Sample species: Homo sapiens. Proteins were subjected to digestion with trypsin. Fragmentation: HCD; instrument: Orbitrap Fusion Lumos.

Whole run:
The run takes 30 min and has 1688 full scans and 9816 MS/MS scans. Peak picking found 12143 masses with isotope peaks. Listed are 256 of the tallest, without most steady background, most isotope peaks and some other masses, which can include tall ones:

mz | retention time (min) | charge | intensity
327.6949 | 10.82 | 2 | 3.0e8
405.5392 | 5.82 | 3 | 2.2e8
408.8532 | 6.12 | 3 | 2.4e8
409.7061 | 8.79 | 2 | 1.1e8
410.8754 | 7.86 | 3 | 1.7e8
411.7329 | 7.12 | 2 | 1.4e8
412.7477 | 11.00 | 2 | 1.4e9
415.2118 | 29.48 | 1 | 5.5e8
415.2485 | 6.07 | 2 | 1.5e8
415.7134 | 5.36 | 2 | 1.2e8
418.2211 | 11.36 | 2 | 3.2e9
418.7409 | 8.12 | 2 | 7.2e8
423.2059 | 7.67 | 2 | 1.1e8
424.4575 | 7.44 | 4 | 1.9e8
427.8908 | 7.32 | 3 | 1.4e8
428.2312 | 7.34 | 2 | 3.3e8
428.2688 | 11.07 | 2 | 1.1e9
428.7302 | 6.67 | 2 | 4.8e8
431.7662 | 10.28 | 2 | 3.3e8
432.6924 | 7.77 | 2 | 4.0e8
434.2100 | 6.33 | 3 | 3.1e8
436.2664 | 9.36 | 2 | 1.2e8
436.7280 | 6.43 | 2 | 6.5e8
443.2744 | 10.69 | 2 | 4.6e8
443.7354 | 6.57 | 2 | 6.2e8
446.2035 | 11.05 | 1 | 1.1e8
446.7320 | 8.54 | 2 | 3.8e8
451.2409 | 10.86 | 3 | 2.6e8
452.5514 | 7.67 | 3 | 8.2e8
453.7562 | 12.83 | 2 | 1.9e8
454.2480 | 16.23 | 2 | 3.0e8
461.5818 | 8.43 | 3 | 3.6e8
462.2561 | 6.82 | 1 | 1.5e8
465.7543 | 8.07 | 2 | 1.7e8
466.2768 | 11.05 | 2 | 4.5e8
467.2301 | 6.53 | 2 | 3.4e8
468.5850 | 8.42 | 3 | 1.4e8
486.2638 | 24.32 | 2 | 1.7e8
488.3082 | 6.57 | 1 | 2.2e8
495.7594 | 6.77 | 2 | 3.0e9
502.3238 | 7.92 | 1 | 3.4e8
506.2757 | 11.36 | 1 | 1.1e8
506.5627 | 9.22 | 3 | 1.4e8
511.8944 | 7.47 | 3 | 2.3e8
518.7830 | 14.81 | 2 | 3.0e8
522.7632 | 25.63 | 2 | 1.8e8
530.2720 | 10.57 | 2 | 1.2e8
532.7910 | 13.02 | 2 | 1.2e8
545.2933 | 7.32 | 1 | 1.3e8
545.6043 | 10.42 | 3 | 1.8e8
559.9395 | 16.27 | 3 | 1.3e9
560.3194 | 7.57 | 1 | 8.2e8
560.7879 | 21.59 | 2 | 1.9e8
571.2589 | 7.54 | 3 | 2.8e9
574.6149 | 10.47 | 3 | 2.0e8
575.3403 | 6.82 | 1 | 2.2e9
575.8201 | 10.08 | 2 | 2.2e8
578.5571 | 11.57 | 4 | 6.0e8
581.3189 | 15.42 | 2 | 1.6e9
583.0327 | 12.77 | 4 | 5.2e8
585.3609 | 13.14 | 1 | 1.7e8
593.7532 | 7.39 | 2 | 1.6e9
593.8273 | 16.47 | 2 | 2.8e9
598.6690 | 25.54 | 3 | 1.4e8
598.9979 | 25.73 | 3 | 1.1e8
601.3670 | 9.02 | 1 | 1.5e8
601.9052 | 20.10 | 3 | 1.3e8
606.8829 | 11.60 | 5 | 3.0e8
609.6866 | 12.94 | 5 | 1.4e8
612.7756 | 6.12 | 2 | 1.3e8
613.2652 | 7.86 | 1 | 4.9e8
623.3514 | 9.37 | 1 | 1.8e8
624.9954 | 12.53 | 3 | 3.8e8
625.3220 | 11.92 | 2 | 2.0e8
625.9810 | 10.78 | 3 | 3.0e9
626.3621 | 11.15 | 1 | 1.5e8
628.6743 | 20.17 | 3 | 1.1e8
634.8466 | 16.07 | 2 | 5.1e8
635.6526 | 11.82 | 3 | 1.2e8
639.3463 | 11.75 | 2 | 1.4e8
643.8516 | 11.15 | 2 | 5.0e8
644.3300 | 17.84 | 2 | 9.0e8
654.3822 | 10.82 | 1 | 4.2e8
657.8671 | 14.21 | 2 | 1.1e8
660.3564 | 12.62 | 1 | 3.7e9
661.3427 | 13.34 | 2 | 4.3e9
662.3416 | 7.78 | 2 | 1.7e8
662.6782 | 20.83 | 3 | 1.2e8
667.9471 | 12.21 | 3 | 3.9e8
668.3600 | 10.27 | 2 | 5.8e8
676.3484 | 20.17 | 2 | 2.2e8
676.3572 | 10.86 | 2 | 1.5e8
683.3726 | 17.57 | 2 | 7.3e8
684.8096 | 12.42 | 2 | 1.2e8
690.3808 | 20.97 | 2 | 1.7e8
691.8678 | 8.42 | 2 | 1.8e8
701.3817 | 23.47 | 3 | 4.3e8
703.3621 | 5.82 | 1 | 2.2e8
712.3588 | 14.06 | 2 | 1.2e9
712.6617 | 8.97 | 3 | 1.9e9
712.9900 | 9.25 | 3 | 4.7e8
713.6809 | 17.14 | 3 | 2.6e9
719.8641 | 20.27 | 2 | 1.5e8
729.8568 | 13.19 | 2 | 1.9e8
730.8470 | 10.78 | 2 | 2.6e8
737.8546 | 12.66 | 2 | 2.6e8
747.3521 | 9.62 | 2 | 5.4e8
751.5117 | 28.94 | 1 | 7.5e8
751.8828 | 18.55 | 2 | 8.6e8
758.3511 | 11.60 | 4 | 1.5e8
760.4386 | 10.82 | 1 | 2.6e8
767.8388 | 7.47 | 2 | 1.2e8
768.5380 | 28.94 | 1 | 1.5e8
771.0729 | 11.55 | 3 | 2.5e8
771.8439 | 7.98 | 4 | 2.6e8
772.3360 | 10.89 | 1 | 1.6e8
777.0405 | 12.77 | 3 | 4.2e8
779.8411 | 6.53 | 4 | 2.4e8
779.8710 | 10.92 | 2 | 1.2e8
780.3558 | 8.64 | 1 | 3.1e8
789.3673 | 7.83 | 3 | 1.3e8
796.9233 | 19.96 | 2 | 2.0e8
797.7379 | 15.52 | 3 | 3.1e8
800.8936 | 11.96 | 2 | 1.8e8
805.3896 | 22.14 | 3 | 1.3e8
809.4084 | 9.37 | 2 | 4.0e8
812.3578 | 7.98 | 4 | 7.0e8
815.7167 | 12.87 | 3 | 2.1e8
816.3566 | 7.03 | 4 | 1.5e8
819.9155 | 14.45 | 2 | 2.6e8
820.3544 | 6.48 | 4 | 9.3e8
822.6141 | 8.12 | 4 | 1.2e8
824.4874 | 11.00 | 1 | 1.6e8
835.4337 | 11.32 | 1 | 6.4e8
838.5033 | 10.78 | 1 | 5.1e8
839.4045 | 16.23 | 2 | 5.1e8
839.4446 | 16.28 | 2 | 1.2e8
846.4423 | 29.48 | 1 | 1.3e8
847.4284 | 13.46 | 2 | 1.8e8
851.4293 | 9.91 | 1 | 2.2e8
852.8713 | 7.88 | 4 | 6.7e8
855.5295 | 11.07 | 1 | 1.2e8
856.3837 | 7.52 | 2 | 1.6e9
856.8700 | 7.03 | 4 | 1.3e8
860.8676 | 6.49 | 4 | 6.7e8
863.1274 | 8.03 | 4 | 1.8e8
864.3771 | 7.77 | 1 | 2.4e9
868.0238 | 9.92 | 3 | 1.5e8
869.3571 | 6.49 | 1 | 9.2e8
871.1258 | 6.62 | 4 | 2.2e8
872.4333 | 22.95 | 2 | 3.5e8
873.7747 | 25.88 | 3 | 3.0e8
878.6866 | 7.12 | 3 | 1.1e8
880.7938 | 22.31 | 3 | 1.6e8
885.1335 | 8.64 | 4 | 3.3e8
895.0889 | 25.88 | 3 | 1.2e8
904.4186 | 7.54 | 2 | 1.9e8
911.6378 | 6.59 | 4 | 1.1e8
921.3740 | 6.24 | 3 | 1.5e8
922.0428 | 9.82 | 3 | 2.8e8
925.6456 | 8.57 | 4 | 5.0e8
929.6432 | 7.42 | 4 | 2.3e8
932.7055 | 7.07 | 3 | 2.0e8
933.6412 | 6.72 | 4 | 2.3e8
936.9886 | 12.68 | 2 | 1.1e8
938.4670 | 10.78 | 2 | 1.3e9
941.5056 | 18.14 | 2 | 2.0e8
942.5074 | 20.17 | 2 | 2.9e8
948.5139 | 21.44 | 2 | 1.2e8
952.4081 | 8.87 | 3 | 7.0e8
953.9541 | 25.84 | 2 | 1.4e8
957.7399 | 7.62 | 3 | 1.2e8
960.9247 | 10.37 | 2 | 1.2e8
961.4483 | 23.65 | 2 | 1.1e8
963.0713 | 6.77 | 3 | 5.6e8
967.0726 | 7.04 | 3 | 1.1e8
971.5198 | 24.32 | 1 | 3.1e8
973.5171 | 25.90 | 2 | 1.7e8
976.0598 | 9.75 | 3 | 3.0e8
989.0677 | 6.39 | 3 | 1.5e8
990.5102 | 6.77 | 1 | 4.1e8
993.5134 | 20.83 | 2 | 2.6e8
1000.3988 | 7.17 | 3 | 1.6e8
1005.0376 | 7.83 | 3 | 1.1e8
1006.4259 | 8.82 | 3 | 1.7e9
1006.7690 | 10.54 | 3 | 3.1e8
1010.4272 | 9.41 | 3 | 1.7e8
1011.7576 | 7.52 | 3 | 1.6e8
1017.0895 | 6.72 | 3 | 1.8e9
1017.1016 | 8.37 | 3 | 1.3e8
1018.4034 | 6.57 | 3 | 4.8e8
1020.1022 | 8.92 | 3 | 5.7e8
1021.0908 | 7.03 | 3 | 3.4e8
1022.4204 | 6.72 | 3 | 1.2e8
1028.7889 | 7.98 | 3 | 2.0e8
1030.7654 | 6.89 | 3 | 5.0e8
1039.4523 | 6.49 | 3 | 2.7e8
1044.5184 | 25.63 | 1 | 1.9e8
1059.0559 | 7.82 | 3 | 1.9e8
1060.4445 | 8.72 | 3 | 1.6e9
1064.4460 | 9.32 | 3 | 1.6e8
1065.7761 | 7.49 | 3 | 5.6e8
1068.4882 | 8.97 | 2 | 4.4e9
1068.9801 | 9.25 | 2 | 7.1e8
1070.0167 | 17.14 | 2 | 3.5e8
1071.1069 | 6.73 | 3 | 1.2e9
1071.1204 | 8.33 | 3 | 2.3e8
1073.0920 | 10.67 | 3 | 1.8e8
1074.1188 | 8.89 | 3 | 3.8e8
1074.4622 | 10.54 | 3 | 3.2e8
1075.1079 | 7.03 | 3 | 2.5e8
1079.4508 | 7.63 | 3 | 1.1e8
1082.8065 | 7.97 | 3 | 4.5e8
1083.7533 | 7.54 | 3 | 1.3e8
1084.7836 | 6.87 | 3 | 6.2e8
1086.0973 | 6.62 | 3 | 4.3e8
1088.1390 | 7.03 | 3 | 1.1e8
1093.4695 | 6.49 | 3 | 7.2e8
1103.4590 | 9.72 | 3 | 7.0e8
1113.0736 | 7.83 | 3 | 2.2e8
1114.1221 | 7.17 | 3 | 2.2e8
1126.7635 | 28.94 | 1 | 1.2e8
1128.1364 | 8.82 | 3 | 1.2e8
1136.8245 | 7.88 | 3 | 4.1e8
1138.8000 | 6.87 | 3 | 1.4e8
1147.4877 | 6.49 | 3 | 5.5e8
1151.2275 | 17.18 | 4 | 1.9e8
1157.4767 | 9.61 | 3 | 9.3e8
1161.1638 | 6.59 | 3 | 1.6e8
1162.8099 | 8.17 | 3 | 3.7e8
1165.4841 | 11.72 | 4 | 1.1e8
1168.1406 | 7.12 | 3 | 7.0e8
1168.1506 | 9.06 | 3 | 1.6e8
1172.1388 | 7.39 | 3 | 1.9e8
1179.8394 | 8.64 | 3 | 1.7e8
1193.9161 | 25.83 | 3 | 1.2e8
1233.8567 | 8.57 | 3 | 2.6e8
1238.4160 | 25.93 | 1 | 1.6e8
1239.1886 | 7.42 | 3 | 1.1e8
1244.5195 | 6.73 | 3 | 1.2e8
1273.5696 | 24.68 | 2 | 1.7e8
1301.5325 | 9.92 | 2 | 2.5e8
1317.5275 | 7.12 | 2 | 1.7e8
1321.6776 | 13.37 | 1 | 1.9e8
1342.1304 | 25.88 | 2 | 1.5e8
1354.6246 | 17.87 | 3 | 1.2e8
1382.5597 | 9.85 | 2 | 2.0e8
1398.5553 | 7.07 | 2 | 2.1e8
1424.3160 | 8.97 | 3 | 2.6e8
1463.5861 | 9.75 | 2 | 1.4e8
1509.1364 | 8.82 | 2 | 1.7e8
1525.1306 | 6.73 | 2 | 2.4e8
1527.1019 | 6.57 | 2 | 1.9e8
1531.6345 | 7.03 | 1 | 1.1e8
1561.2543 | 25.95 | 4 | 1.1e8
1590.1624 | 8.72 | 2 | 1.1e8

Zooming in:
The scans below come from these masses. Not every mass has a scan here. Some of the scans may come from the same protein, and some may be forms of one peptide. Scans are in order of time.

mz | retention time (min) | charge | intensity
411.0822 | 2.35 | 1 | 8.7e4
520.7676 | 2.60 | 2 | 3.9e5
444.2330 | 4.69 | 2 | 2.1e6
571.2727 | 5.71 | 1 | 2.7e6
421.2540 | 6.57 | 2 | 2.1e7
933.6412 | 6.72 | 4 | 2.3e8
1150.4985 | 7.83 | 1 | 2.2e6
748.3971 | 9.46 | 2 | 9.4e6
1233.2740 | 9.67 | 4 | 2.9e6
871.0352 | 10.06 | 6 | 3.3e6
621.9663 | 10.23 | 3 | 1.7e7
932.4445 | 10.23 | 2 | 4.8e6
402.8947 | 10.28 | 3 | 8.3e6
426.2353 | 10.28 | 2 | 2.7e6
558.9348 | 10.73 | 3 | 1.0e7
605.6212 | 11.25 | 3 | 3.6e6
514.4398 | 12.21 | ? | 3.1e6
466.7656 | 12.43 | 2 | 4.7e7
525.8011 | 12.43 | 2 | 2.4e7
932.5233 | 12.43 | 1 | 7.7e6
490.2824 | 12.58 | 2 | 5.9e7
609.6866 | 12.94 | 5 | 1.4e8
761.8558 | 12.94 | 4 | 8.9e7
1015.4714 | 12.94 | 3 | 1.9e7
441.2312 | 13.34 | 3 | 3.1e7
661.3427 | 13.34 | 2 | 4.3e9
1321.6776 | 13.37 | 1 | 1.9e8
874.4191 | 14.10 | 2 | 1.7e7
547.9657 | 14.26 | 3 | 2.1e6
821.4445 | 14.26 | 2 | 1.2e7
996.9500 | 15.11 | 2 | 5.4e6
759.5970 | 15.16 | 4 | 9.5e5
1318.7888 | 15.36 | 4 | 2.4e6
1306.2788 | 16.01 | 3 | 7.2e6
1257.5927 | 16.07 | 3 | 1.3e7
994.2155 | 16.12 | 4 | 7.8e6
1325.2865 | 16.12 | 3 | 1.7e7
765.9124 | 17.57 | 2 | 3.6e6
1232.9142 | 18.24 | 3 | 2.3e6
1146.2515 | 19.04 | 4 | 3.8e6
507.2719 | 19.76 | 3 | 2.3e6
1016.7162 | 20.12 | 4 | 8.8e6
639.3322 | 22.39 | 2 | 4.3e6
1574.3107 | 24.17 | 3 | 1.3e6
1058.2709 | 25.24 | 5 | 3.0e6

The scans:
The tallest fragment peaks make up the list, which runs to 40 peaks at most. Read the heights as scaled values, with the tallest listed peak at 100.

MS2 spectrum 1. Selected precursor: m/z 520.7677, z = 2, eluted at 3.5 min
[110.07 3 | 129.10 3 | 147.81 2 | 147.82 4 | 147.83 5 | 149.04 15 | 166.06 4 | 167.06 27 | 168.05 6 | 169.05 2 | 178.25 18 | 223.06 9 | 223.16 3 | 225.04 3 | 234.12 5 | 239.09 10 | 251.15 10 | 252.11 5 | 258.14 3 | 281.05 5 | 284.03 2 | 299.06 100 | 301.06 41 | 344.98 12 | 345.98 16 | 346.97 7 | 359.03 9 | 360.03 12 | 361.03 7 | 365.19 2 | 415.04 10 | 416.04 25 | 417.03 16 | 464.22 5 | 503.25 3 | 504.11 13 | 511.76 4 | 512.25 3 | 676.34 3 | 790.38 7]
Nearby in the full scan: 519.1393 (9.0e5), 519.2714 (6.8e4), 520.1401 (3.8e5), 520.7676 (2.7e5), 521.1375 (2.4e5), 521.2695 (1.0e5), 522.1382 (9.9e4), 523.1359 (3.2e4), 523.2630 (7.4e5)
Best candidate: LHNHYTQK
How sure: possible, 55%
Source protein: Immunoglobulin gamma-1 heavy chain (P0DOX5) (or a close relative), if the peptide is right
Peak assignments: 110.07 H immonium; 129.10 y1-H2O; 223.16 a2; 251.15 b2; 258.14 y2-NH3; 365.19 b3; 464.22 y7 2+; 511.76 parent-H2O 2+; 512.25 parent-NH3 2+; 676.34 y5; 790.38 y6

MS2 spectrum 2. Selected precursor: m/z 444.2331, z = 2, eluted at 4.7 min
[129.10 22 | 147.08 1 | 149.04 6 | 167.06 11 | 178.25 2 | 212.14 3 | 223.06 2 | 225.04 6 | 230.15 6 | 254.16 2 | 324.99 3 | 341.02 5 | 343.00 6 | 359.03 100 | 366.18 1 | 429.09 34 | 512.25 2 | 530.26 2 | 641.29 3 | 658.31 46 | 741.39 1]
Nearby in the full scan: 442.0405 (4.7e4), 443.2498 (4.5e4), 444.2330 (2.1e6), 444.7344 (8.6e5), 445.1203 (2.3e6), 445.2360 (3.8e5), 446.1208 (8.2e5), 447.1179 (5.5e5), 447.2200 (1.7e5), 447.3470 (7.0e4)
Best candidate: unidentified

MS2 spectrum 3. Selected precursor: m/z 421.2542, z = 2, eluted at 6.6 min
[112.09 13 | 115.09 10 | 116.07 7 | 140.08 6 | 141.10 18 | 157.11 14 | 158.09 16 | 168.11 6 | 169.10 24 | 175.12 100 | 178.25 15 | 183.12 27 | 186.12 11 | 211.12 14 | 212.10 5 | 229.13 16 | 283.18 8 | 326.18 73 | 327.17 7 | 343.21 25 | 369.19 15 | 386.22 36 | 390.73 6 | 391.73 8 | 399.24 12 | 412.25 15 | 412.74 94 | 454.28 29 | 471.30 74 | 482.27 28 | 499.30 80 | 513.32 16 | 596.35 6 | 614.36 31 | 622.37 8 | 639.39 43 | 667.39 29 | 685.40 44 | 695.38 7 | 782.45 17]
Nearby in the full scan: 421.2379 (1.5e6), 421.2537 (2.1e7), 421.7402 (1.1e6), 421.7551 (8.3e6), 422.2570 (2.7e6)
Best candidate: RATGIPAR
How sure: confident, 99%
Source protein: Immunoglobulin kappa variable 3D-15 (IGKV3D-15, A0A087WSY6) (or a close relative)
Peak assignments: 112.09 R-NH3 immonium; 141.10 internal PA-CO; 157.11 y1-H2O; 158.09 y1-NH3; 169.10 internal PA; 175.12 y1; 211.12 b2-NH3; 229.13 y2-NH3; 326.18 y3-NH3; 343.21 y3; 369.19 b4-NH3; 386.22 b4; 412.25 parent-H2O 2+; 412.74 parent-NH3 2+; 471.30 a5; 482.27 b5-NH3; 499.30 b5; 513.32 y5; 596.35 b6; 614.36 y6; 639.39 a7; 667.39 b7; 685.40 y7

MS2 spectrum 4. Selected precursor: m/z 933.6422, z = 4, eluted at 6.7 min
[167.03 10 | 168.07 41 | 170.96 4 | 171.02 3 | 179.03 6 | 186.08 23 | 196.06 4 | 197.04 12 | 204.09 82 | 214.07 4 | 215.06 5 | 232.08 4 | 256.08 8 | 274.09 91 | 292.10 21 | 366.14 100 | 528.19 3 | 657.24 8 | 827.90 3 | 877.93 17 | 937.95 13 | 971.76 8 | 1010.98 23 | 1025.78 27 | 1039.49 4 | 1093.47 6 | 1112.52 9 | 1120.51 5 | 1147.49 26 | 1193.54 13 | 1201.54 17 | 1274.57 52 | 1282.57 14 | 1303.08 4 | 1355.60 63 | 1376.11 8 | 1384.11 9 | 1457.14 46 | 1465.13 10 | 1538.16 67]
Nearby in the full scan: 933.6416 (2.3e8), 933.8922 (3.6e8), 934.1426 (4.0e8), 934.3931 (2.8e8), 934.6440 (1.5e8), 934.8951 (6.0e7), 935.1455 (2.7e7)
Best candidate: unassigned

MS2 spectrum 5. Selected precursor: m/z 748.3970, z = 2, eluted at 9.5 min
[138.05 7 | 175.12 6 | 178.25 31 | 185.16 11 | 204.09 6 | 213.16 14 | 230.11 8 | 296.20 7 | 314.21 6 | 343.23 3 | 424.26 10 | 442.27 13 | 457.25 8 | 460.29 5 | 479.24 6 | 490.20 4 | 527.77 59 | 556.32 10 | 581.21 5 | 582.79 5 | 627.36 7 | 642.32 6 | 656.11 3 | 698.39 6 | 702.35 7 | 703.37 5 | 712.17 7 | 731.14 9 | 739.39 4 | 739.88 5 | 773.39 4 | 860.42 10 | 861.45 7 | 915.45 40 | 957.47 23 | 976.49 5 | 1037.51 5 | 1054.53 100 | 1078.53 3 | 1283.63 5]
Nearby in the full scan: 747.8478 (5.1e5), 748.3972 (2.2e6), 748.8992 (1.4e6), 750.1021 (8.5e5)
Best candidate: VLTQPPSASGTPGQR
How sure: confident, 99%
Source protein: Immunoglobulin lambda variable 1-44 (IGLV1-44, P01699) (or a close relative)
Peak assignments: 175.12 y1; 185.16 a2; 213.16 b2; 230.11 internal TQ; 296.20 b3-H2O; 314.21 b3; 424.26 b4-H2O; 442.27 b4; 457.25 y4; 479.24 y10 2+; 527.77 y11 2+; 582.79 y12-H2O 2+; 642.32 y13 2+; 702.35 y7; 739.39 parent-H2O 2+; 739.88 parent-NH3 2+; 773.39 y8; 860.42 y9; 957.47 y10; 1054.53 y11; 1283.63 y13

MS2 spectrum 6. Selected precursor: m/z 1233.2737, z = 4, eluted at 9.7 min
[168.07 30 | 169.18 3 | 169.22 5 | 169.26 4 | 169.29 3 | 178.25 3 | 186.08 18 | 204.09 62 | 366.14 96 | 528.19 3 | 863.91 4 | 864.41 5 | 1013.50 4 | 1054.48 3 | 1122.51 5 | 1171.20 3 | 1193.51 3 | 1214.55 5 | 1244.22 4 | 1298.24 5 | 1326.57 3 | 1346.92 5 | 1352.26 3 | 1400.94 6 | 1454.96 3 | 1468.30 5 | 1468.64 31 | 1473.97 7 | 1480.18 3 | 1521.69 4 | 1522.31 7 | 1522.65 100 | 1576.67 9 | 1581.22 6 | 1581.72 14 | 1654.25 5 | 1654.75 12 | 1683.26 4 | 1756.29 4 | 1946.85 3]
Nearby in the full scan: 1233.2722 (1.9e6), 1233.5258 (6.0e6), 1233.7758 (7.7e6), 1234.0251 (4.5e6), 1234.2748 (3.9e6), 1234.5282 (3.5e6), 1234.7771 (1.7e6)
Best candidate: no reliable match

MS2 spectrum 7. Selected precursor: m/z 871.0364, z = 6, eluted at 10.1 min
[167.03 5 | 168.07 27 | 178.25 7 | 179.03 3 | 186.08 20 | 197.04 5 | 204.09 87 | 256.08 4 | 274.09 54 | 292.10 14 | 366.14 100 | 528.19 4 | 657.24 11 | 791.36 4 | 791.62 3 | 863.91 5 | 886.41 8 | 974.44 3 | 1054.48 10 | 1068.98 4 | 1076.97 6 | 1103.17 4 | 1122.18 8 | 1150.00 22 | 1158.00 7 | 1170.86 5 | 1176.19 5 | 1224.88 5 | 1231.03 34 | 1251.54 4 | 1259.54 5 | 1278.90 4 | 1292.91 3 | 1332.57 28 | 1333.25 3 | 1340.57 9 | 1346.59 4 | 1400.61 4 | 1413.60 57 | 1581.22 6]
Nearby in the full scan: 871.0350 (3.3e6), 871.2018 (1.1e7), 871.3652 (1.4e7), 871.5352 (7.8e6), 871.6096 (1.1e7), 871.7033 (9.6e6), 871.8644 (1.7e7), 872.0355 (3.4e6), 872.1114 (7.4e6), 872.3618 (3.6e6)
Best candidate: none found

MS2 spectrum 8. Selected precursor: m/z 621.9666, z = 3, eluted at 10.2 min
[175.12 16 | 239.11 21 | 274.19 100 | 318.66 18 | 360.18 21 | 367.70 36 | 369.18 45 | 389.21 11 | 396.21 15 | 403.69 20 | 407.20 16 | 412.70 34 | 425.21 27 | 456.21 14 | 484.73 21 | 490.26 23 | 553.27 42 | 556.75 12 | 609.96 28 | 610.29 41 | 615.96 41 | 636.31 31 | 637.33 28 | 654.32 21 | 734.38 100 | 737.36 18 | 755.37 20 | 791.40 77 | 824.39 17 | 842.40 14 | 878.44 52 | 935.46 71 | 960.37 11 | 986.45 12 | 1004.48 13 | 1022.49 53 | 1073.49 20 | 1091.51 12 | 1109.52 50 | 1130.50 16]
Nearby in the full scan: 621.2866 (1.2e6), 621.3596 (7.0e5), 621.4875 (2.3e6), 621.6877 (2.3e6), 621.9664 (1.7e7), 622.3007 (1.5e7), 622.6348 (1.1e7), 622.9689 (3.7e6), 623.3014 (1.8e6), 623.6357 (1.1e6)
Best candidate: HTSVQTTSSGSGPFTDVR
How sure: confident, 99%
Source protein: Fibronectin (FN1, P02751)
Peak assignments: 175.12 y1; 239.11 b2; 274.19 y2; 318.66 b6-H2O 2+; 367.70 y6 2+; 369.18 b7-H2O 2+; 389.21 y3; 396.21 y7 2+; 407.20 b4-H2O; 412.70 b8-H2O 2+; 425.21 b4; 456.21 b9-H2O 2+; 484.73 b10-H2O 2+; 490.26 y4; 553.27 b5; 556.75 b12-H2O 2+; 615.96 parent-H2O 3+; 636.31 b6-H2O; 637.33 y5; 654.32 b6; 734.38 y6; 737.36 b7-H2O; 755.37 b7; 791.40 y7; 824.39 b8-H2O; 842.40 b8; 878.44 y8; 935.46 y9; 986.45 b10; 1004.48 y10-H2O; 1022.49 y10; 1073.49 b11; 1091.51 y11-H2O; 1109.52 y11; 1130.50 b12

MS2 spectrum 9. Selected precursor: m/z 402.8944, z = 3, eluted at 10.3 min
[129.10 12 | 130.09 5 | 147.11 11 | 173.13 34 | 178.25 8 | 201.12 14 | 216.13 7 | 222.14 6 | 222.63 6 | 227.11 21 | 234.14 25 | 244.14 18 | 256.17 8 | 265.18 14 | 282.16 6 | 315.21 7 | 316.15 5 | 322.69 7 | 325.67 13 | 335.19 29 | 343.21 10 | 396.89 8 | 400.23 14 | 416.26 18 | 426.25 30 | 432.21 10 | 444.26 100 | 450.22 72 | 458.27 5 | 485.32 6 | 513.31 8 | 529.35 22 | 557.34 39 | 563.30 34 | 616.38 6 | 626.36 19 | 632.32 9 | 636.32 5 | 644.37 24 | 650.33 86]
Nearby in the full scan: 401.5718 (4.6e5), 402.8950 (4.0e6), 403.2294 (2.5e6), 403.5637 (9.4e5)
Best candidate: unknown

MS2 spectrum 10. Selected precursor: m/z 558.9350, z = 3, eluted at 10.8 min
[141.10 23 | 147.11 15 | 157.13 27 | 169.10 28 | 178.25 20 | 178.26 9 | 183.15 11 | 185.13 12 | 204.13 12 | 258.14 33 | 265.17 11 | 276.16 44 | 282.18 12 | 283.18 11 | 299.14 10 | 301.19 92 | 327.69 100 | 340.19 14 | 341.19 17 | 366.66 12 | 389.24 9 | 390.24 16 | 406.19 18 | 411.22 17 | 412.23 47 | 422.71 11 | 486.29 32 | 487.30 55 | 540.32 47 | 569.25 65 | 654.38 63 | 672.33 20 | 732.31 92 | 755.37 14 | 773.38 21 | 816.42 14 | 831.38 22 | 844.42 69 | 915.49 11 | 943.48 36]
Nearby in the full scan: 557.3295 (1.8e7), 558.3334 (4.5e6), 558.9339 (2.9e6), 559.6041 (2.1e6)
Best candidate: SLRAEDTAVYYC[Carbamidomethyl]AR
How sure: probable, 90%
Source protein: Immunoglobulin alpha-2 heavy chain (P0DOX2) (or a close relative)
Peak assignments: 366.66 y5 2+; 406.19 y3; 422.71 b8 2+; 569.25 y4; 672.33 b6; 732.31 y5; 755.37 b7-H2O; 773.38 b7; 816.42 a8; 831.38 y6; 844.42 b8; 915.49 a9; 943.48 b9

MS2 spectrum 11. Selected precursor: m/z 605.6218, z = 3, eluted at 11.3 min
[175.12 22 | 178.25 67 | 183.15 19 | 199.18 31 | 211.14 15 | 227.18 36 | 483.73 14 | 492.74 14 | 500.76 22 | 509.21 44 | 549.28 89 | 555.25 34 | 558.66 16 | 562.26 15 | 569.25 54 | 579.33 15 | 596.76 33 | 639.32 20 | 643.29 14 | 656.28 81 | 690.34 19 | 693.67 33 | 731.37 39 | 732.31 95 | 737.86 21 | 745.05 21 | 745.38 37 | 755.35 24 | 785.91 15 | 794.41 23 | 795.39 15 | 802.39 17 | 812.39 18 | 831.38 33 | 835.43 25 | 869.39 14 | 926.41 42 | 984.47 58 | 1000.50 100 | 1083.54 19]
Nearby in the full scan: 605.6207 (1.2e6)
Best candidate: NSLRPEDTAVYYC[Carbamidomethyl]AR
How sure: probable, 90%
Source protein: Immunoglobulin gamma-1 heavy chain (P0DOX5)
Peak assignments: 175.12 y1; 483.73 b9-H2O 2+; 492.74 b9 2+; 569.25 y4; 732.31 y5; 812.39 b7; 831.38 y6; 984.47 b9; 1083.54 b10

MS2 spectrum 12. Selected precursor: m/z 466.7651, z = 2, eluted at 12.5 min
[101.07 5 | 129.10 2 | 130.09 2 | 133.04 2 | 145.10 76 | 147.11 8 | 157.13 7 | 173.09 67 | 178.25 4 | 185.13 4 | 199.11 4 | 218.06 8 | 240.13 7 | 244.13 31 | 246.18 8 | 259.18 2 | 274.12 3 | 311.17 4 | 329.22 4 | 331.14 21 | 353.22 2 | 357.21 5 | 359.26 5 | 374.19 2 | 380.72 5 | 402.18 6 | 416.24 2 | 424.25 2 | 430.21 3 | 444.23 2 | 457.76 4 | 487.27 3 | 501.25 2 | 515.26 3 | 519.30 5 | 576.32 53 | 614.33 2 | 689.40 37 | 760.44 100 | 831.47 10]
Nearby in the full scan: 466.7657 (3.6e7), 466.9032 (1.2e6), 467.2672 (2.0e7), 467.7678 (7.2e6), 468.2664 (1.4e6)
Best candidate: TAALGC[Carbamidomethyl]LVK
How sure: confident, 99%
Source protein: Immunoglobulin gamma-1 heavy chain (P0DOX5) (or a close relative)
Peak assignments: 129.10 y1-H2O; 130.09 y1-NH3; 133.04 C(cam) immonium; 145.10 a2; 147.11 y1; 157.13 internal AL-CO; 173.09 b2; 185.13 internal AL; 218.06 internal GC[Carbamidomethyl]; 244.13 b3; 246.18 y2; 274.12 internal C[Carbamidomethyl]L; 329.22 a4; 331.14 internal LGC[Carbamidomethyl]; 357.21 b4; 359.26 y3; 380.72 y7 2+; 402.18 internal ALGC[Carbamidomethyl]; 416.24 y8 2+; 430.21 internal GC[Carbamidomethyl]LV; 444.23 internal LGC[Carbamidomethyl]L; 457.76 parent-H2O 2+; 519.30 y4; 576.32 y5; 689.40 y6; 760.44 y7; 831.47 y8

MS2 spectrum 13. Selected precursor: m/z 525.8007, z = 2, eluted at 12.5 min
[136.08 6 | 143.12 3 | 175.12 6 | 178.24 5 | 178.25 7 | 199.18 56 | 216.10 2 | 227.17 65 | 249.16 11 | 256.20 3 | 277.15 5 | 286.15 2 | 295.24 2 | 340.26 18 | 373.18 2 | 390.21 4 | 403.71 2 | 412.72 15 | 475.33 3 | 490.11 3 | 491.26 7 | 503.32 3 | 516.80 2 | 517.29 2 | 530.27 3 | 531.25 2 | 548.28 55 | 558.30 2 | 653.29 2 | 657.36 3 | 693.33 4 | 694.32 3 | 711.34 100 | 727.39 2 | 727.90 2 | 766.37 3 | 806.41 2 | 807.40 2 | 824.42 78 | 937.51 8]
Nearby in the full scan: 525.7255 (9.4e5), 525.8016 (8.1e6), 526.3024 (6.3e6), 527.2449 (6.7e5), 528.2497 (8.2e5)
Best candidate: LLIYGASSRA
How sure: confident, 99%
Source protein: Immunoglobulin kappa variable 3-20 (IGKV3-20, P01619)
Peak assignments: 136.08 Y immonium; 199.18 a2; 216.10 internal GAS; 227.17 b2; 249.16 internal IY-CO; 277.15 internal IY; 340.26 b3; 403.71 y8-H2O 2+; 412.72 y8 2+; 475.33 a4; 491.26 y5; 503.32 b4; 516.80 parent-H2O 2+; 517.29 parent-H2O 2+ M+1; 530.27 y6-H2O; 531.25 y6-NH3; 548.28 y6; 693.33 y7-H2O; 694.32 y7-NH3; 711.34 y7; 806.41 y8-H2O; 807.40 y8-NH3; 824.42 y8; 937.51 y9

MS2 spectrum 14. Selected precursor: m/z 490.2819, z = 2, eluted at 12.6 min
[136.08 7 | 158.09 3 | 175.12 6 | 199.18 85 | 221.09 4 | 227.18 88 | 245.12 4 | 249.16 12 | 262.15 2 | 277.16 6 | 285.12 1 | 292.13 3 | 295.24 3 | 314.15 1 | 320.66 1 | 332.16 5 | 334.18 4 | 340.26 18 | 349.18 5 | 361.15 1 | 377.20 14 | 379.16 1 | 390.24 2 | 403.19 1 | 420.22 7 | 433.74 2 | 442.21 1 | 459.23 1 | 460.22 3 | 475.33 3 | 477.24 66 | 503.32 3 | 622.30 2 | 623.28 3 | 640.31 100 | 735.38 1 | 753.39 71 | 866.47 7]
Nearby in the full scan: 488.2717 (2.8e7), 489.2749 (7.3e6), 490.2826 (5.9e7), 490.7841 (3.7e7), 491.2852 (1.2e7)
Against scan 13, this peptide measures about 71.04 Da lighter. Shared peaks include that scan's b2, b3 and b4. Moved by the same mass, divided by the ion's charge: that scan's y5 to 420.22 (y4 here), y6 to 477.24 (y5 here), y7 to 640.31 (y6 here), y8 to 753.39 (y7 here), y8 2+ to 377.20 (y7 2+ here).
Best candidate: LLIYGASSR
How sure: confident, 99%
Source protein: Immunoglobulin kappa variable 3-20 (IGKV3-20, P01619)
Peak assignments: 136.08 Y immonium; 158.09 y1-NH3; 175.12 y1; 199.18 a2; 221.09 internal YG; 227.18 b2; 245.12 y2-NH3; 249.16 internal IY-CO; 262.15 y2; 277.16 internal IY; 292.13 internal YGA; 320.66 y6 2+; 332.16 y3-NH3; 334.18 internal IYG; 340.26 b3; 349.18 y3; 377.20 y7 2+; 379.16 internal YGAS; 390.24 internal LIY; 403.19 y4-NH3; 420.22 y4; 433.74 y8 2+; 459.23 y5-H2O; 460.22 y5-NH3; 475.33 a4; 477.24 y5; 503.32 b4; 622.30 y6-H2O; 623.28 y6-NH3; 640.31 y6; 735.38 y7-H2O; 753.39 y7; 866.47 y8

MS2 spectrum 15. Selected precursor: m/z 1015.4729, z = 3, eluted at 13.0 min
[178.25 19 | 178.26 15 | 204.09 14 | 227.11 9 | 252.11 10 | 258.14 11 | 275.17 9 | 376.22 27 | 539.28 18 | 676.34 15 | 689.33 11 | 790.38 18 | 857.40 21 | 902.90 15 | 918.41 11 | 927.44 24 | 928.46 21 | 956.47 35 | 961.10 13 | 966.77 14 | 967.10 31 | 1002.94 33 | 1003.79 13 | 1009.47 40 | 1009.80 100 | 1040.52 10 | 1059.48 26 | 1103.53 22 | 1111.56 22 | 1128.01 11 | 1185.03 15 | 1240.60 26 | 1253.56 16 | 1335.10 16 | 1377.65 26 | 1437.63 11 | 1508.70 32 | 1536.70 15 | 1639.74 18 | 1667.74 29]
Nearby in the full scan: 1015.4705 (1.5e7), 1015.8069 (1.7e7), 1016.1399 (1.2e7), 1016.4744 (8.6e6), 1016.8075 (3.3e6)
Best candidate: SRWQQGNVFSC[Carbamidomethyl]SVMHEALHNHYTQK
How sure: confident, 99%
Source protein: Immunoglobulin gamma-1 heavy chain (P0DOX5) (or a close relative)
Peak assignments: 227.11 b2-NH3; 252.11 internal HN; 258.14 y2-NH3; 275.17 y2; 376.22 y3; 539.28 y4; 676.34 y5; 689.33 y11 2+; 790.38 y6; 857.40 b7; 902.90 b15 2+; 927.44 y7; 956.47 b8; 1002.94 b17 2+; 1009.47 parent-H2O 3+; 1009.80 parent-NH3 3+; 1040.52 y8; 1059.48 b18 2+; 1103.53 b9; 1111.56 y9; 1128.01 b19 2+; 1185.03 b20 2+; 1240.60 y10; 1253.56 b21 2+; 1335.10 b22 2+; 1377.65 y11; 1437.63 b12; 1508.70 y12; 1536.70 b13; 1639.74 a14; 1667.74 b14

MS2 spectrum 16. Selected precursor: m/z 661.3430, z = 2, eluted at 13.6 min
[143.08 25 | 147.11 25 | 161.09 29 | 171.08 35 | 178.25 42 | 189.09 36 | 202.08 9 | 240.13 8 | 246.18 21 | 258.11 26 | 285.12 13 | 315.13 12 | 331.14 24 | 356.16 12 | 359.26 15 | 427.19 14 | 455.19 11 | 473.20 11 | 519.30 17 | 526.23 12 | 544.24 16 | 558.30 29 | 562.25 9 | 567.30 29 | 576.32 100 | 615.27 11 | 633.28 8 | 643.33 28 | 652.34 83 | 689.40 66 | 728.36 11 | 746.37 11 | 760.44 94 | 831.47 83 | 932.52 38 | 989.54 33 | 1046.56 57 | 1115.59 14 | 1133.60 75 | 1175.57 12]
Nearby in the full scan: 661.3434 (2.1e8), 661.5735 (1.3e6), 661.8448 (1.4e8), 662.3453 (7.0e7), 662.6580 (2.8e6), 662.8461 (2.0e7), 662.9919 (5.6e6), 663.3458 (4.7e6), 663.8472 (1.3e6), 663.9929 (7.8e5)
Relative to scan 12, this peptide measures about 389.16 Da heavier. Shared peaks include scan 12's y1, y2, y3, y4, y5, y6, y7 and y8. Moved by the same mass: that scan's b2 to 562.25 (b7 here), b3 to 633.28 (b8 here), b4 to 746.37 (b9 here).
Best candidate: STSGGTAALGC[Carbamidomethyl]LVK
How sure: confident, 99%
Source protein: Immunoglobulin gamma-1 heavy chain (P0DOX5) (or a close relative)
Peak assignments: 143.08 internal AA; 147.11 y1; 161.09 a2; 171.08 b2-H2O; 189.09 b2; 202.08 internal SGG; 246.18 y2; 258.11 b3-H2O; 315.13 b4-H2O; 331.14 internal LGC[Carbamidomethyl]; 359.26 y3; 473.20 b6-H2O; 519.30 y4; 544.24 b7-H2O; 558.30 y12-H2O 2+; 562.25 b7; 567.30 y12 2+; 576.32 y5; 615.27 b8-H2O; 633.28 b8; 652.34 parent-H2O 2+; 689.40 y6; 728.36 b9-H2O; 746.37 b9; 760.44 y7; 831.47 y8; 932.52 y9; 989.54 y10; 1046.56 y11; 1115.59 y12-H2O; 1133.60 y12; 1175.57 b13

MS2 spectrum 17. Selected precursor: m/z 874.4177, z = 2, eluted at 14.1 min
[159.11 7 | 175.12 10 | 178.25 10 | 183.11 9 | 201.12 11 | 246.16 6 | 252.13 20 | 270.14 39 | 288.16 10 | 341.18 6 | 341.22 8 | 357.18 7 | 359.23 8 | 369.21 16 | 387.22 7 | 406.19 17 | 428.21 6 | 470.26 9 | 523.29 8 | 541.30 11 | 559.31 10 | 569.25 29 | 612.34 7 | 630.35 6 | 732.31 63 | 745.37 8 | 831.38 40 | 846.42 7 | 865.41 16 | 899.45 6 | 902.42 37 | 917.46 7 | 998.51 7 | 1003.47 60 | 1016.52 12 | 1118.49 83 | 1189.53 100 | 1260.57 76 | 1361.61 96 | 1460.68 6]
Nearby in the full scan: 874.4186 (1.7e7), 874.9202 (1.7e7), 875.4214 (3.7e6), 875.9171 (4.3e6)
Best candidate: LSSVTAADTAVYYC[Carbamidomethyl]AR
How sure: confident, 99%
Source protein: Immunoglobulin heavy variable 4-34 (IGHV4-34, P06331) (or a close relative)
Peak assignments: 175.12 y1; 183.11 b2-H2O; 201.12 b2; 246.16 y2; 270.14 b3-H2O; 288.16 b3; 359.23 a4; 369.21 b4-H2O; 387.22 b4; 406.19 y3; 470.26 b5-H2O; 541.30 b6-H2O; 559.31 b6; 569.25 y4; 612.34 b7-H2O; 630.35 b7; 732.31 y5; 745.37 b8; 831.38 y6; 846.42 b9; 865.41 parent-H2O 2+; 899.45 b10-H2O; 902.42 y7; 917.46 b10; 998.51 b11-H2O; 1003.47 y8; 1016.52 b11; 1118.49 y9; 1189.53 y10; 1260.57 y11; 1361.61 y12; 1460.68 y13

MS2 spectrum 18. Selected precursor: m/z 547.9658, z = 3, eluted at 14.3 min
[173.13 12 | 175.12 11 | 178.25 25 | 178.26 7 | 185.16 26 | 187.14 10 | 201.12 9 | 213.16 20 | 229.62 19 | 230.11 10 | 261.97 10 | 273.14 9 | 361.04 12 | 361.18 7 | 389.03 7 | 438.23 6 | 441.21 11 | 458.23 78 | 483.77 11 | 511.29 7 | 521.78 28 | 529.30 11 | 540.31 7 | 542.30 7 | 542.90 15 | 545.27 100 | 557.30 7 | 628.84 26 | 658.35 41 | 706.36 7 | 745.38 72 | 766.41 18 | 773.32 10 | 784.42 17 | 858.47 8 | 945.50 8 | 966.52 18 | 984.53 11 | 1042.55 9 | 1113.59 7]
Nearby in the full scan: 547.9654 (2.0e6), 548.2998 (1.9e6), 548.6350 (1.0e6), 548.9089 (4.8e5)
Best candidate: VLTQSPGTLSLSPGER
How sure: confident, 99%
Source protein: Immunoglobulin kappa variable 3-20 (IGKV3-20, P01619)
Peak assignments: 173.13 internal LS-CO; 175.12 y1; 185.16 a2; 201.12 internal LS; 213.16 b2; 229.62 y4 2+; 230.11 internal TQ; 273.14 y5 2+; 361.18 y3; 441.21 y4-NH3; 458.23 y4; 511.29 b5-H2O; 529.30 b5; 545.27 y5; 557.30 y11 2+; 658.35 y6; 706.36 y14-H2O 2+; 745.38 y7; 766.41 b8-H2O; 784.42 b8; 858.47 y8; 966.52 b10-H2O; 984.53 b10; 1113.59 y11

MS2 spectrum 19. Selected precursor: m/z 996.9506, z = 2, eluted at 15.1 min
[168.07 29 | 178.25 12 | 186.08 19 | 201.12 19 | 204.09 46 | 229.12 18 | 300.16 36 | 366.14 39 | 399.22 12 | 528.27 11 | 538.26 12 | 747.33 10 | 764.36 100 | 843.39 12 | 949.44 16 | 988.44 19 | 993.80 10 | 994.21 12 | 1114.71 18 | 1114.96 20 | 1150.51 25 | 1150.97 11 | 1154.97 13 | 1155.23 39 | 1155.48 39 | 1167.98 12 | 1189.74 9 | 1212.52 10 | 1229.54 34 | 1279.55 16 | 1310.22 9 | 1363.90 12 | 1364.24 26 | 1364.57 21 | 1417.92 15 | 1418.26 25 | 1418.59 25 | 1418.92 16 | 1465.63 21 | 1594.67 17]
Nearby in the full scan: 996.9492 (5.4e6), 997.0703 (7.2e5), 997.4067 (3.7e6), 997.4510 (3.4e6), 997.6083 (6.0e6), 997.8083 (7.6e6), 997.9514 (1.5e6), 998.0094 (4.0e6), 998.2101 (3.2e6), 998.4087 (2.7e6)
Best candidate: DIAVEWESNGQPENNYK
How sure: confident, 99%
Source protein: Immunoglobulin gamma-1 heavy chain (P0DOX5) (or a close relative)
Peak assignments: 201.12 a2; 229.12 b2; 300.16 b3; 399.22 b4; 528.27 b5; 538.26 y4; 747.33 y6-NH3; 764.36 y6; 843.39 b7; 949.44 y8; 988.44 parent-NH3 2+; 1150.51 y10; 1212.52 b11-NH3; 1229.54 b11; 1279.55 y11; 1465.63 y12; 1594.67 y13

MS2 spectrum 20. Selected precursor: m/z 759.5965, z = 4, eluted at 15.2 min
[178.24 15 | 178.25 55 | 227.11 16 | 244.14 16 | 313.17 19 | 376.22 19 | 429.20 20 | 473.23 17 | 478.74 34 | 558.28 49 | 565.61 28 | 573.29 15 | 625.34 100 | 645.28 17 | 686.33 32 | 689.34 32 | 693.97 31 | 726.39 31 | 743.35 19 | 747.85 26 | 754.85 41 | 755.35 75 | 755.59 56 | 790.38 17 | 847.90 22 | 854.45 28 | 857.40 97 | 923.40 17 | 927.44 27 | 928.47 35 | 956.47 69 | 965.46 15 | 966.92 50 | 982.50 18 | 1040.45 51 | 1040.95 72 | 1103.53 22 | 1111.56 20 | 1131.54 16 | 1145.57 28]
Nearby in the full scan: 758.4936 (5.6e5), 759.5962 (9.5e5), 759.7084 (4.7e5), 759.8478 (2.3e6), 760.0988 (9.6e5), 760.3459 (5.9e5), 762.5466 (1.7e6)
Relative to scan 15, this peptide measures about 9.04 Da lighter. Shared peaks include scan 15's b7, b8, b9, y3, y6, y7, y9 and y11 2+.
Best candidate: SRWQQGNVFSC[Trioxidation]SVMHEALHNHYTQK
How sure: probable, 90%
Source protein: Immunoglobulin gamma-1 heavy chain (P0DOX5) (or a close relative)
Peak assignments: 227.11 b2-NH3; 244.14 b2; 376.22 y3; 429.20 b7 2+; 478.74 b8 2+; 558.28 b4; 565.61 y14 3+; 686.33 b5; 689.34 y11 2+; 693.97 y17 3+; 743.35 b6; 754.85 y12 2+; 790.38 y6; 847.90 y14 2+; 857.40 b7; 923.40 y15 2+; 927.44 y7; 956.47 b8; 966.92 y16 2+; 1040.45 y17 2+; 1040.95 y17 2+ M+1; 1103.53 b9; 1111.56 y9

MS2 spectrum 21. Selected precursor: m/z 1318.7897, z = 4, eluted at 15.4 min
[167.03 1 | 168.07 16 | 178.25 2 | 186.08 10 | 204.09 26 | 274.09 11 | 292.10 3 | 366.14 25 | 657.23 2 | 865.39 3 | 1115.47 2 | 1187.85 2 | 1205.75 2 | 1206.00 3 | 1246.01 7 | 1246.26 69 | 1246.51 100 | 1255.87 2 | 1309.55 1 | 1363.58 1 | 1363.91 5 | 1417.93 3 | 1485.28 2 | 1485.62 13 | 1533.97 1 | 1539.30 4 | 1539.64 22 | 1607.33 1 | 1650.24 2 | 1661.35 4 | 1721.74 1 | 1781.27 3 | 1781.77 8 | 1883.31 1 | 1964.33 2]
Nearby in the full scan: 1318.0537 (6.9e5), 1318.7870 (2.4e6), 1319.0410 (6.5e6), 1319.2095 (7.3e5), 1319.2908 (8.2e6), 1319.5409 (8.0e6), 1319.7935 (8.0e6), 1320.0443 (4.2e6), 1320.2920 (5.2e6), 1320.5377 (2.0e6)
Best candidate: unidentified

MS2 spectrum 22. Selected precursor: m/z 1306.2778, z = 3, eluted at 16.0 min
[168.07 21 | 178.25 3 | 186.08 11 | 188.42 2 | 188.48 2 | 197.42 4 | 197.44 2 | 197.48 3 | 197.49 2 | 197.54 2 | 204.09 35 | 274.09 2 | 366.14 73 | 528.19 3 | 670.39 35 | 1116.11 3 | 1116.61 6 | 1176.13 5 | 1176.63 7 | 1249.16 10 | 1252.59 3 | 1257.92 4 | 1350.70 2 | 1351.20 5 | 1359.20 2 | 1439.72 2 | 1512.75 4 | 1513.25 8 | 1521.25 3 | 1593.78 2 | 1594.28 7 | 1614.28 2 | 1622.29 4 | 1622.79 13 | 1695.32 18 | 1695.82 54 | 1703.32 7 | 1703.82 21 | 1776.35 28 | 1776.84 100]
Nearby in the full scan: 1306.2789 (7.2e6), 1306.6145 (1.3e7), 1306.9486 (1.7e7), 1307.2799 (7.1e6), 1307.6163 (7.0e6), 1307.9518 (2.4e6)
Best candidate: none found

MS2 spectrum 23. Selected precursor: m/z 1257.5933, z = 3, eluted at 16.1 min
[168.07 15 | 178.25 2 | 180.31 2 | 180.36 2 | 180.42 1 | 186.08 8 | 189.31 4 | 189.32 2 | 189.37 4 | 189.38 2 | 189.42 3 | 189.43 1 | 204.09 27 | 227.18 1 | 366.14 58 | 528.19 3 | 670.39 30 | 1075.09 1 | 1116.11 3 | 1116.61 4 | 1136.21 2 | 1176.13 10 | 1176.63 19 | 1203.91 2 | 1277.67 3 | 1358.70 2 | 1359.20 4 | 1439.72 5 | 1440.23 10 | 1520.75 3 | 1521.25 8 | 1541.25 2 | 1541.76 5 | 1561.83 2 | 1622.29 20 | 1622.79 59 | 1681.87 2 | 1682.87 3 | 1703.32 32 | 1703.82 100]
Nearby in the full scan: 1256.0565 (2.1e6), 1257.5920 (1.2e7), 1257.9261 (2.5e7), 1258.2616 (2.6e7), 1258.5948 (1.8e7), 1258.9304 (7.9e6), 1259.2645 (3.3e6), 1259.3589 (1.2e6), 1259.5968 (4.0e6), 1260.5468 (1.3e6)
Best candidate: unassigned

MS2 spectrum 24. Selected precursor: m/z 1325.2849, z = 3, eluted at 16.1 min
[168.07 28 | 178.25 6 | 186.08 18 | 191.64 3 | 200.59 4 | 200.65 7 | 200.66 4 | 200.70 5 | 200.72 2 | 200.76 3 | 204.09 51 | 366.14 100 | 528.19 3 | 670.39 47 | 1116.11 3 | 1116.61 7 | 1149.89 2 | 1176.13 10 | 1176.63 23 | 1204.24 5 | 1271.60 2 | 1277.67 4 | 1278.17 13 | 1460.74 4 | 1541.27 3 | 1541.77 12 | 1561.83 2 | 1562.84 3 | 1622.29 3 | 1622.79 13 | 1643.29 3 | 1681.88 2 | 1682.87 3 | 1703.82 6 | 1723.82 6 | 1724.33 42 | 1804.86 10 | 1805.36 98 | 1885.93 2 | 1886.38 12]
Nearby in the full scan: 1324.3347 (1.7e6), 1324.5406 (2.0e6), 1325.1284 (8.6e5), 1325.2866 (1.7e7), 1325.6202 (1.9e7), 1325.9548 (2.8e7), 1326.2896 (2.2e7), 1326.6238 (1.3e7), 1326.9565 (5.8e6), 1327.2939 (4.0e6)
Best candidate: no confident match

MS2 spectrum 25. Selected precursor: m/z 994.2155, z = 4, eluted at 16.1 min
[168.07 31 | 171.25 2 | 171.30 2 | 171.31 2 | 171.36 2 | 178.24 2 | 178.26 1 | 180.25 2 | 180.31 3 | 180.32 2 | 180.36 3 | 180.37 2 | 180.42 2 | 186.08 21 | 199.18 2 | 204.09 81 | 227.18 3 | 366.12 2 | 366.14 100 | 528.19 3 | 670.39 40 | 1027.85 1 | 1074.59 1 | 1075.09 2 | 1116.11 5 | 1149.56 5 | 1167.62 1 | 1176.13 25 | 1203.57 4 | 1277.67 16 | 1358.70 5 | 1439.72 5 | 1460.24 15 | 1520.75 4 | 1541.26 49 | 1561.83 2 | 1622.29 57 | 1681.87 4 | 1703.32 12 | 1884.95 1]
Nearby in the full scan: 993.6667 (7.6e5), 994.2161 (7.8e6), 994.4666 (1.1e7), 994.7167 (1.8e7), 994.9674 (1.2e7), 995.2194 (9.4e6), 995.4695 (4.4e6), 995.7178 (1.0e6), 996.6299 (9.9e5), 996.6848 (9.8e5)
Best candidate: no peptide assigned

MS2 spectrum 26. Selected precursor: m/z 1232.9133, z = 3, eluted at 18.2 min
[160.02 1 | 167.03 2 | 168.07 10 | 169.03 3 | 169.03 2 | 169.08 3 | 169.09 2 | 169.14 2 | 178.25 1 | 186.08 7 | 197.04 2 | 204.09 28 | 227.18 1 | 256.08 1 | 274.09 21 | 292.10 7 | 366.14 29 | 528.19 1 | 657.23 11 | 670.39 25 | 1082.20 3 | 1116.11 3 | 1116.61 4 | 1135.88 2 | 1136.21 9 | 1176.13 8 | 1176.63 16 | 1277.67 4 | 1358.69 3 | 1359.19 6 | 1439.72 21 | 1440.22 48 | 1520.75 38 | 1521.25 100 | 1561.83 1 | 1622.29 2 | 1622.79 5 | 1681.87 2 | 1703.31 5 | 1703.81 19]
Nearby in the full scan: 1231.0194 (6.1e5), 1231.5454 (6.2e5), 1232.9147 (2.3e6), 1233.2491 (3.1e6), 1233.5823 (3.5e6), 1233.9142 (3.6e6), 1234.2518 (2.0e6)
Best candidate: no reliable match

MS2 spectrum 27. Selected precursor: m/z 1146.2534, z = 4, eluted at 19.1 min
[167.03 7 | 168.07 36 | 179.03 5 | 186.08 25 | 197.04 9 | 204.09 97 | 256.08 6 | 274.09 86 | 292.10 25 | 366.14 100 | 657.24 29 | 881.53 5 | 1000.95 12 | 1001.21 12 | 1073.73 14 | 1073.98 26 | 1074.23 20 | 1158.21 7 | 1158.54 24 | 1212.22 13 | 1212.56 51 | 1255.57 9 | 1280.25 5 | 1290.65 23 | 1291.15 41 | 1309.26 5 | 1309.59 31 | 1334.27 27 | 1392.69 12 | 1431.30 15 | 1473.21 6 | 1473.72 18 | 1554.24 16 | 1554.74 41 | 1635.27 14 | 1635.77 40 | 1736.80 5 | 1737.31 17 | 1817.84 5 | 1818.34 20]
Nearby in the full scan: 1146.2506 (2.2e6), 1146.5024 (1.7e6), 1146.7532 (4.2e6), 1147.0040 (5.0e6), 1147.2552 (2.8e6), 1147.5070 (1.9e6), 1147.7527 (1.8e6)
Best candidate: none found

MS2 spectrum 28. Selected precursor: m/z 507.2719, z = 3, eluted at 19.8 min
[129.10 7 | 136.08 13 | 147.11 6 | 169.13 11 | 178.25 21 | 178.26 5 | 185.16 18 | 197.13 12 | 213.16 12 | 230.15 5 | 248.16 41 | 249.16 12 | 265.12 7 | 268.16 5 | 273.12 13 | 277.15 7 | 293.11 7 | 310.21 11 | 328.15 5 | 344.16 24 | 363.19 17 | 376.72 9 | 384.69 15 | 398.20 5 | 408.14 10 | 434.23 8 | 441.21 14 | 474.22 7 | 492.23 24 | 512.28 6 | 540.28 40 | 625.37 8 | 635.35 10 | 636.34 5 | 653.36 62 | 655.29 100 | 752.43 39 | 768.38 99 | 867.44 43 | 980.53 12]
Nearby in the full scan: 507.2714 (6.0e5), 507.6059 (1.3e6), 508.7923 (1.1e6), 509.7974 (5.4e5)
Best candidate: no reliable match

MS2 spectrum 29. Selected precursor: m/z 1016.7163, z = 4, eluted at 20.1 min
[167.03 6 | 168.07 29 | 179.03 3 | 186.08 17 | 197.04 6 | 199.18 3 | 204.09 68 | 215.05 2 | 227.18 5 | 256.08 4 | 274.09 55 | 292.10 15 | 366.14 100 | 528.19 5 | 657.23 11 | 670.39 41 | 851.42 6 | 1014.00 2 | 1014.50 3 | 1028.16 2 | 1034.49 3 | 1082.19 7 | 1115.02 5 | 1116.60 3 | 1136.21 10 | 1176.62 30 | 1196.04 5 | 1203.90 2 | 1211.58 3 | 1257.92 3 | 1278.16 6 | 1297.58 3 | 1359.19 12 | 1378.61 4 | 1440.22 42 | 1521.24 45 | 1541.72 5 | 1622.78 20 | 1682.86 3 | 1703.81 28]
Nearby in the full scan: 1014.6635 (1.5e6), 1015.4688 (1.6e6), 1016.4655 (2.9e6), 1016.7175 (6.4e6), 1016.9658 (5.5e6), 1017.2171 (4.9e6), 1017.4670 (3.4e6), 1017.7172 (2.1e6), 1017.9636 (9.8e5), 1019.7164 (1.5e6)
Best candidate: unidentified

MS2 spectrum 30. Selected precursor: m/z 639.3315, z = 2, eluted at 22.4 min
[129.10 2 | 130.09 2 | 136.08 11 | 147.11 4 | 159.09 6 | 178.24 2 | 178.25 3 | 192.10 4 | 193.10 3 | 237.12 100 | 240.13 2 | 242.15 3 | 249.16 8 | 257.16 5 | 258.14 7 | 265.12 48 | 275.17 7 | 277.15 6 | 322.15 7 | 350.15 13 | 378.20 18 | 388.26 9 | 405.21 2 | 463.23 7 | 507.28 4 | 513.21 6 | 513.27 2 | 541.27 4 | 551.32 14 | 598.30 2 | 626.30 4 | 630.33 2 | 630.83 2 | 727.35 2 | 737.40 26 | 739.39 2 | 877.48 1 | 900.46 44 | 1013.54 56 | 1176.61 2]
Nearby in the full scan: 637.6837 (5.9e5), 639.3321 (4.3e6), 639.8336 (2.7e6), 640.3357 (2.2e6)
Best candidate: TYLYWYLQK
How sure: confident, 99%
Source protein: Immunoglobulin kappa variable 2D-29 (IGKV2D-29, A0A075B6S2) (or a close relative)
Peak assignments: 129.10 y1-H2O; 130.09 y1-NH3; 136.08 Y immonium; 147.11 y1; 159.09 W immonium; 237.12 a2; 242.15 internal LQ; 249.16 internal YL-CO; 257.16 y2-H2O; 258.14 y2-NH3; 265.12 b2; 275.17 y2; 277.15 internal YL; 322.15 internal YW-CO; 350.15 internal YW; 378.20 b3; 388.26 y3; 405.21 internal YLQ; 463.23 internal LYW; 507.28 y7 2+; 513.21 internal YWY; 513.27 a4; 541.27 b4; 551.32 y4; 626.30 internal YLYW; 630.33 parent-H2O 2+; 630.83 parent-H2O 2+ M+1; 727.35 b5; 737.40 y5; 900.46 y6; 1013.54 y7; 1176.61 y8

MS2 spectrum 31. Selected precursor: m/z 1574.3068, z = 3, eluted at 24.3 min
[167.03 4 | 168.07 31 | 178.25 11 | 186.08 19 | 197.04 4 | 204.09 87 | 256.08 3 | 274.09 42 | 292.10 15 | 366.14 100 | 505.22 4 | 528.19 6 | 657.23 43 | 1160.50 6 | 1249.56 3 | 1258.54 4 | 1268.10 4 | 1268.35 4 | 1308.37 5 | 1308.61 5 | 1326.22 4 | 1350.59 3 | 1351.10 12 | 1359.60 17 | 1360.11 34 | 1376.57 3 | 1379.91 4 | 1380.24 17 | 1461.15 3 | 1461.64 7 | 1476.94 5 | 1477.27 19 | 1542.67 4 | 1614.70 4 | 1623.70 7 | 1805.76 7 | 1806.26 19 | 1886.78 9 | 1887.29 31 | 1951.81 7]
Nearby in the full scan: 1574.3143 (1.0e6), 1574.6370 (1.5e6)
Best candidate: not identified

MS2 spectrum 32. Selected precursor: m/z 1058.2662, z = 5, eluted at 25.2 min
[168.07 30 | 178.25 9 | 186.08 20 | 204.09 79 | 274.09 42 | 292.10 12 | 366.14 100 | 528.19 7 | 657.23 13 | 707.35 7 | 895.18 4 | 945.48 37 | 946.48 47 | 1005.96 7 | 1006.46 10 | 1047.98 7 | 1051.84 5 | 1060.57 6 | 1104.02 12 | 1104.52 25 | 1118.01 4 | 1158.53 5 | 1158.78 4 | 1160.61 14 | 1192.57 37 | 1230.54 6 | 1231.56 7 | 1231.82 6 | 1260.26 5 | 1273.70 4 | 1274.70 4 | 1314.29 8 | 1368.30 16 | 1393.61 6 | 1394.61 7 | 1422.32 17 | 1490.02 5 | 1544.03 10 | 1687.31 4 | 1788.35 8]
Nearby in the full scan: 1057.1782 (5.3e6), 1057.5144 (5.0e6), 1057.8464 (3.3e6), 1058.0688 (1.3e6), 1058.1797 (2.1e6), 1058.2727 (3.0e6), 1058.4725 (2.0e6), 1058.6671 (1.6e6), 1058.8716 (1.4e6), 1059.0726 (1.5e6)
Best candidate: unassigned

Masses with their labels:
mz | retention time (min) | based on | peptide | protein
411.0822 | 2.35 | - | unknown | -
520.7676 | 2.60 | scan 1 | LHNHYTQK (uncertain) | Immunoglobulin gamma-1 heavy chain (P0DOX5) (or a close relative), if the peptide is right
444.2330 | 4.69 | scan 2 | unknown | -
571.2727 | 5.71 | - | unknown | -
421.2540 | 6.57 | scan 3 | RATGIPAR | IGKV3D-15 (or a close relative)
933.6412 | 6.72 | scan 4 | unknown | -
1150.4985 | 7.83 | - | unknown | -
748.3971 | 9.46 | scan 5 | VLTQPPSASGTPGQR | IGLV1-44 (or a close relative)
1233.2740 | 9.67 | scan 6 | unknown | -
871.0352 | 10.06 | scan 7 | unknown | -
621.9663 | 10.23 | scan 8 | HTSVQTTSSGSGPFTDVR | FN1
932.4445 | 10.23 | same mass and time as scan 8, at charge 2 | HTSVQTTSSGSGPFTDVR | FN1
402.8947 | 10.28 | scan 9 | unknown | -
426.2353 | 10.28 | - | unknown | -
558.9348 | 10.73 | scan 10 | SLRAEDTAVYYC[Carbamidomethyl]AR | Immunoglobulin alpha-2 heavy chain (P0DOX2) (or a close relative)
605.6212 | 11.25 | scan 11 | NSLRPEDTAVYYC[Carbamidomethyl]AR | Immunoglobulin gamma-1 heavy chain (P0DOX5)
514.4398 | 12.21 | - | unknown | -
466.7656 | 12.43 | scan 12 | TAALGC[Carbamidomethyl]LVK | Immunoglobulin gamma-1 heavy chain (P0DOX5) (or a close relative)
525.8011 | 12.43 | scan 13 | LLIYGASSRA | IGKV3-20
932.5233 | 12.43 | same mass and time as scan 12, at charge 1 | TAALGC[Carbamidomethyl]LVK | Immunoglobulin gamma-1 heavy chain (P0DOX5) (or a close relative)
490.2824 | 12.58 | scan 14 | LLIYGASSR | IGKV3-20
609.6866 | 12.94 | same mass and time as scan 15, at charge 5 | SRWQQGNVFSC[Carbamidomethyl]SVMHEALHNHYTQK | Immunoglobulin gamma-1 heavy chain (P0DOX5) (or a close relative)
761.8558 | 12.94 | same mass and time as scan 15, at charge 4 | SRWQQGNVFSC[Carbamidomethyl]SVMHEALHNHYTQK | Immunoglobulin gamma-1 heavy chain (P0DOX5) (or a close relative)
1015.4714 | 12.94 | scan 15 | SRWQQGNVFSC[Carbamidomethyl]SVMHEALHNHYTQK | Immunoglobulin gamma-1 heavy chain (P0DOX5) (or a close relative)
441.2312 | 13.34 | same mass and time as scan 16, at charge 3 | STSGGTAALGC[Carbamidomethyl]LVK | Immunoglobulin gamma-1 heavy chain (P0DOX5) (or a close relative)
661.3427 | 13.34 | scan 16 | STSGGTAALGC[Carbamidomethyl]LVK | Immunoglobulin gamma-1 heavy chain (P0DOX5) (or a close relative)
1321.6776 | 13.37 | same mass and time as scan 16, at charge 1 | STSGGTAALGC[Carbamidomethyl]LVK | Immunoglobulin gamma-1 heavy chain (P0DOX5) (or a close relative)
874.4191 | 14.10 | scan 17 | LSSVTAADTAVYYC[Carbamidomethyl]AR | IGHV4-34 (or a close relative)
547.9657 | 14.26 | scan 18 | VLTQSPGTLSLSPGER | IGKV3-20
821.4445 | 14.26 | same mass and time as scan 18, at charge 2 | VLTQSPGTLSLSPGER | IGKV3-20
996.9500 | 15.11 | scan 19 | DIAVEWESNGQPENNYK | Immunoglobulin gamma-1 heavy chain (P0DOX5) (or a close relative)
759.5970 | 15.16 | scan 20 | SRWQQGNVFSC[Trioxidation]SVMHEALHNHYTQK | Immunoglobulin gamma-1 heavy chain (P0DOX5) (or a close relative)
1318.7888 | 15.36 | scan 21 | unknown | -
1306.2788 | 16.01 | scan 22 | unknown | -
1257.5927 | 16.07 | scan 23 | unknown | -
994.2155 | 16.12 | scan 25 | unknown | -
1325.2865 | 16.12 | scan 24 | unknown | -
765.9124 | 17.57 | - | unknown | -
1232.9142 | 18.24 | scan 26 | unknown | -
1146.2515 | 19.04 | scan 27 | unknown | -
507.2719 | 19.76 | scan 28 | unknown | -
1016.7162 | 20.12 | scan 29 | unknown | -
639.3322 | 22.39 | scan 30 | TYLYWYLQK | IGKV2D-29 (or a close relative)
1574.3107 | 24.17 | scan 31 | unknown | -
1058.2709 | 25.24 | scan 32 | unknown | -

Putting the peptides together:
- Scans 11, 12, 15, 16, 19 and 20: 5 peptides of Immunoglobulin gamma-1 heavy chain (P0DOX5). These scans cover residues 84-98, 136-149, 378-394 and 417-441 of its 449 residues. 4 of the peptides could also come from a close relative. Scan 1 may belong here too.
- Scans 13, 14 and 18: 3 peptides of Immunoglobulin kappa variable 3-20 (IGKV3-20, P01619). These scans cover residues 23-38 and 67-76 of its 116 residues.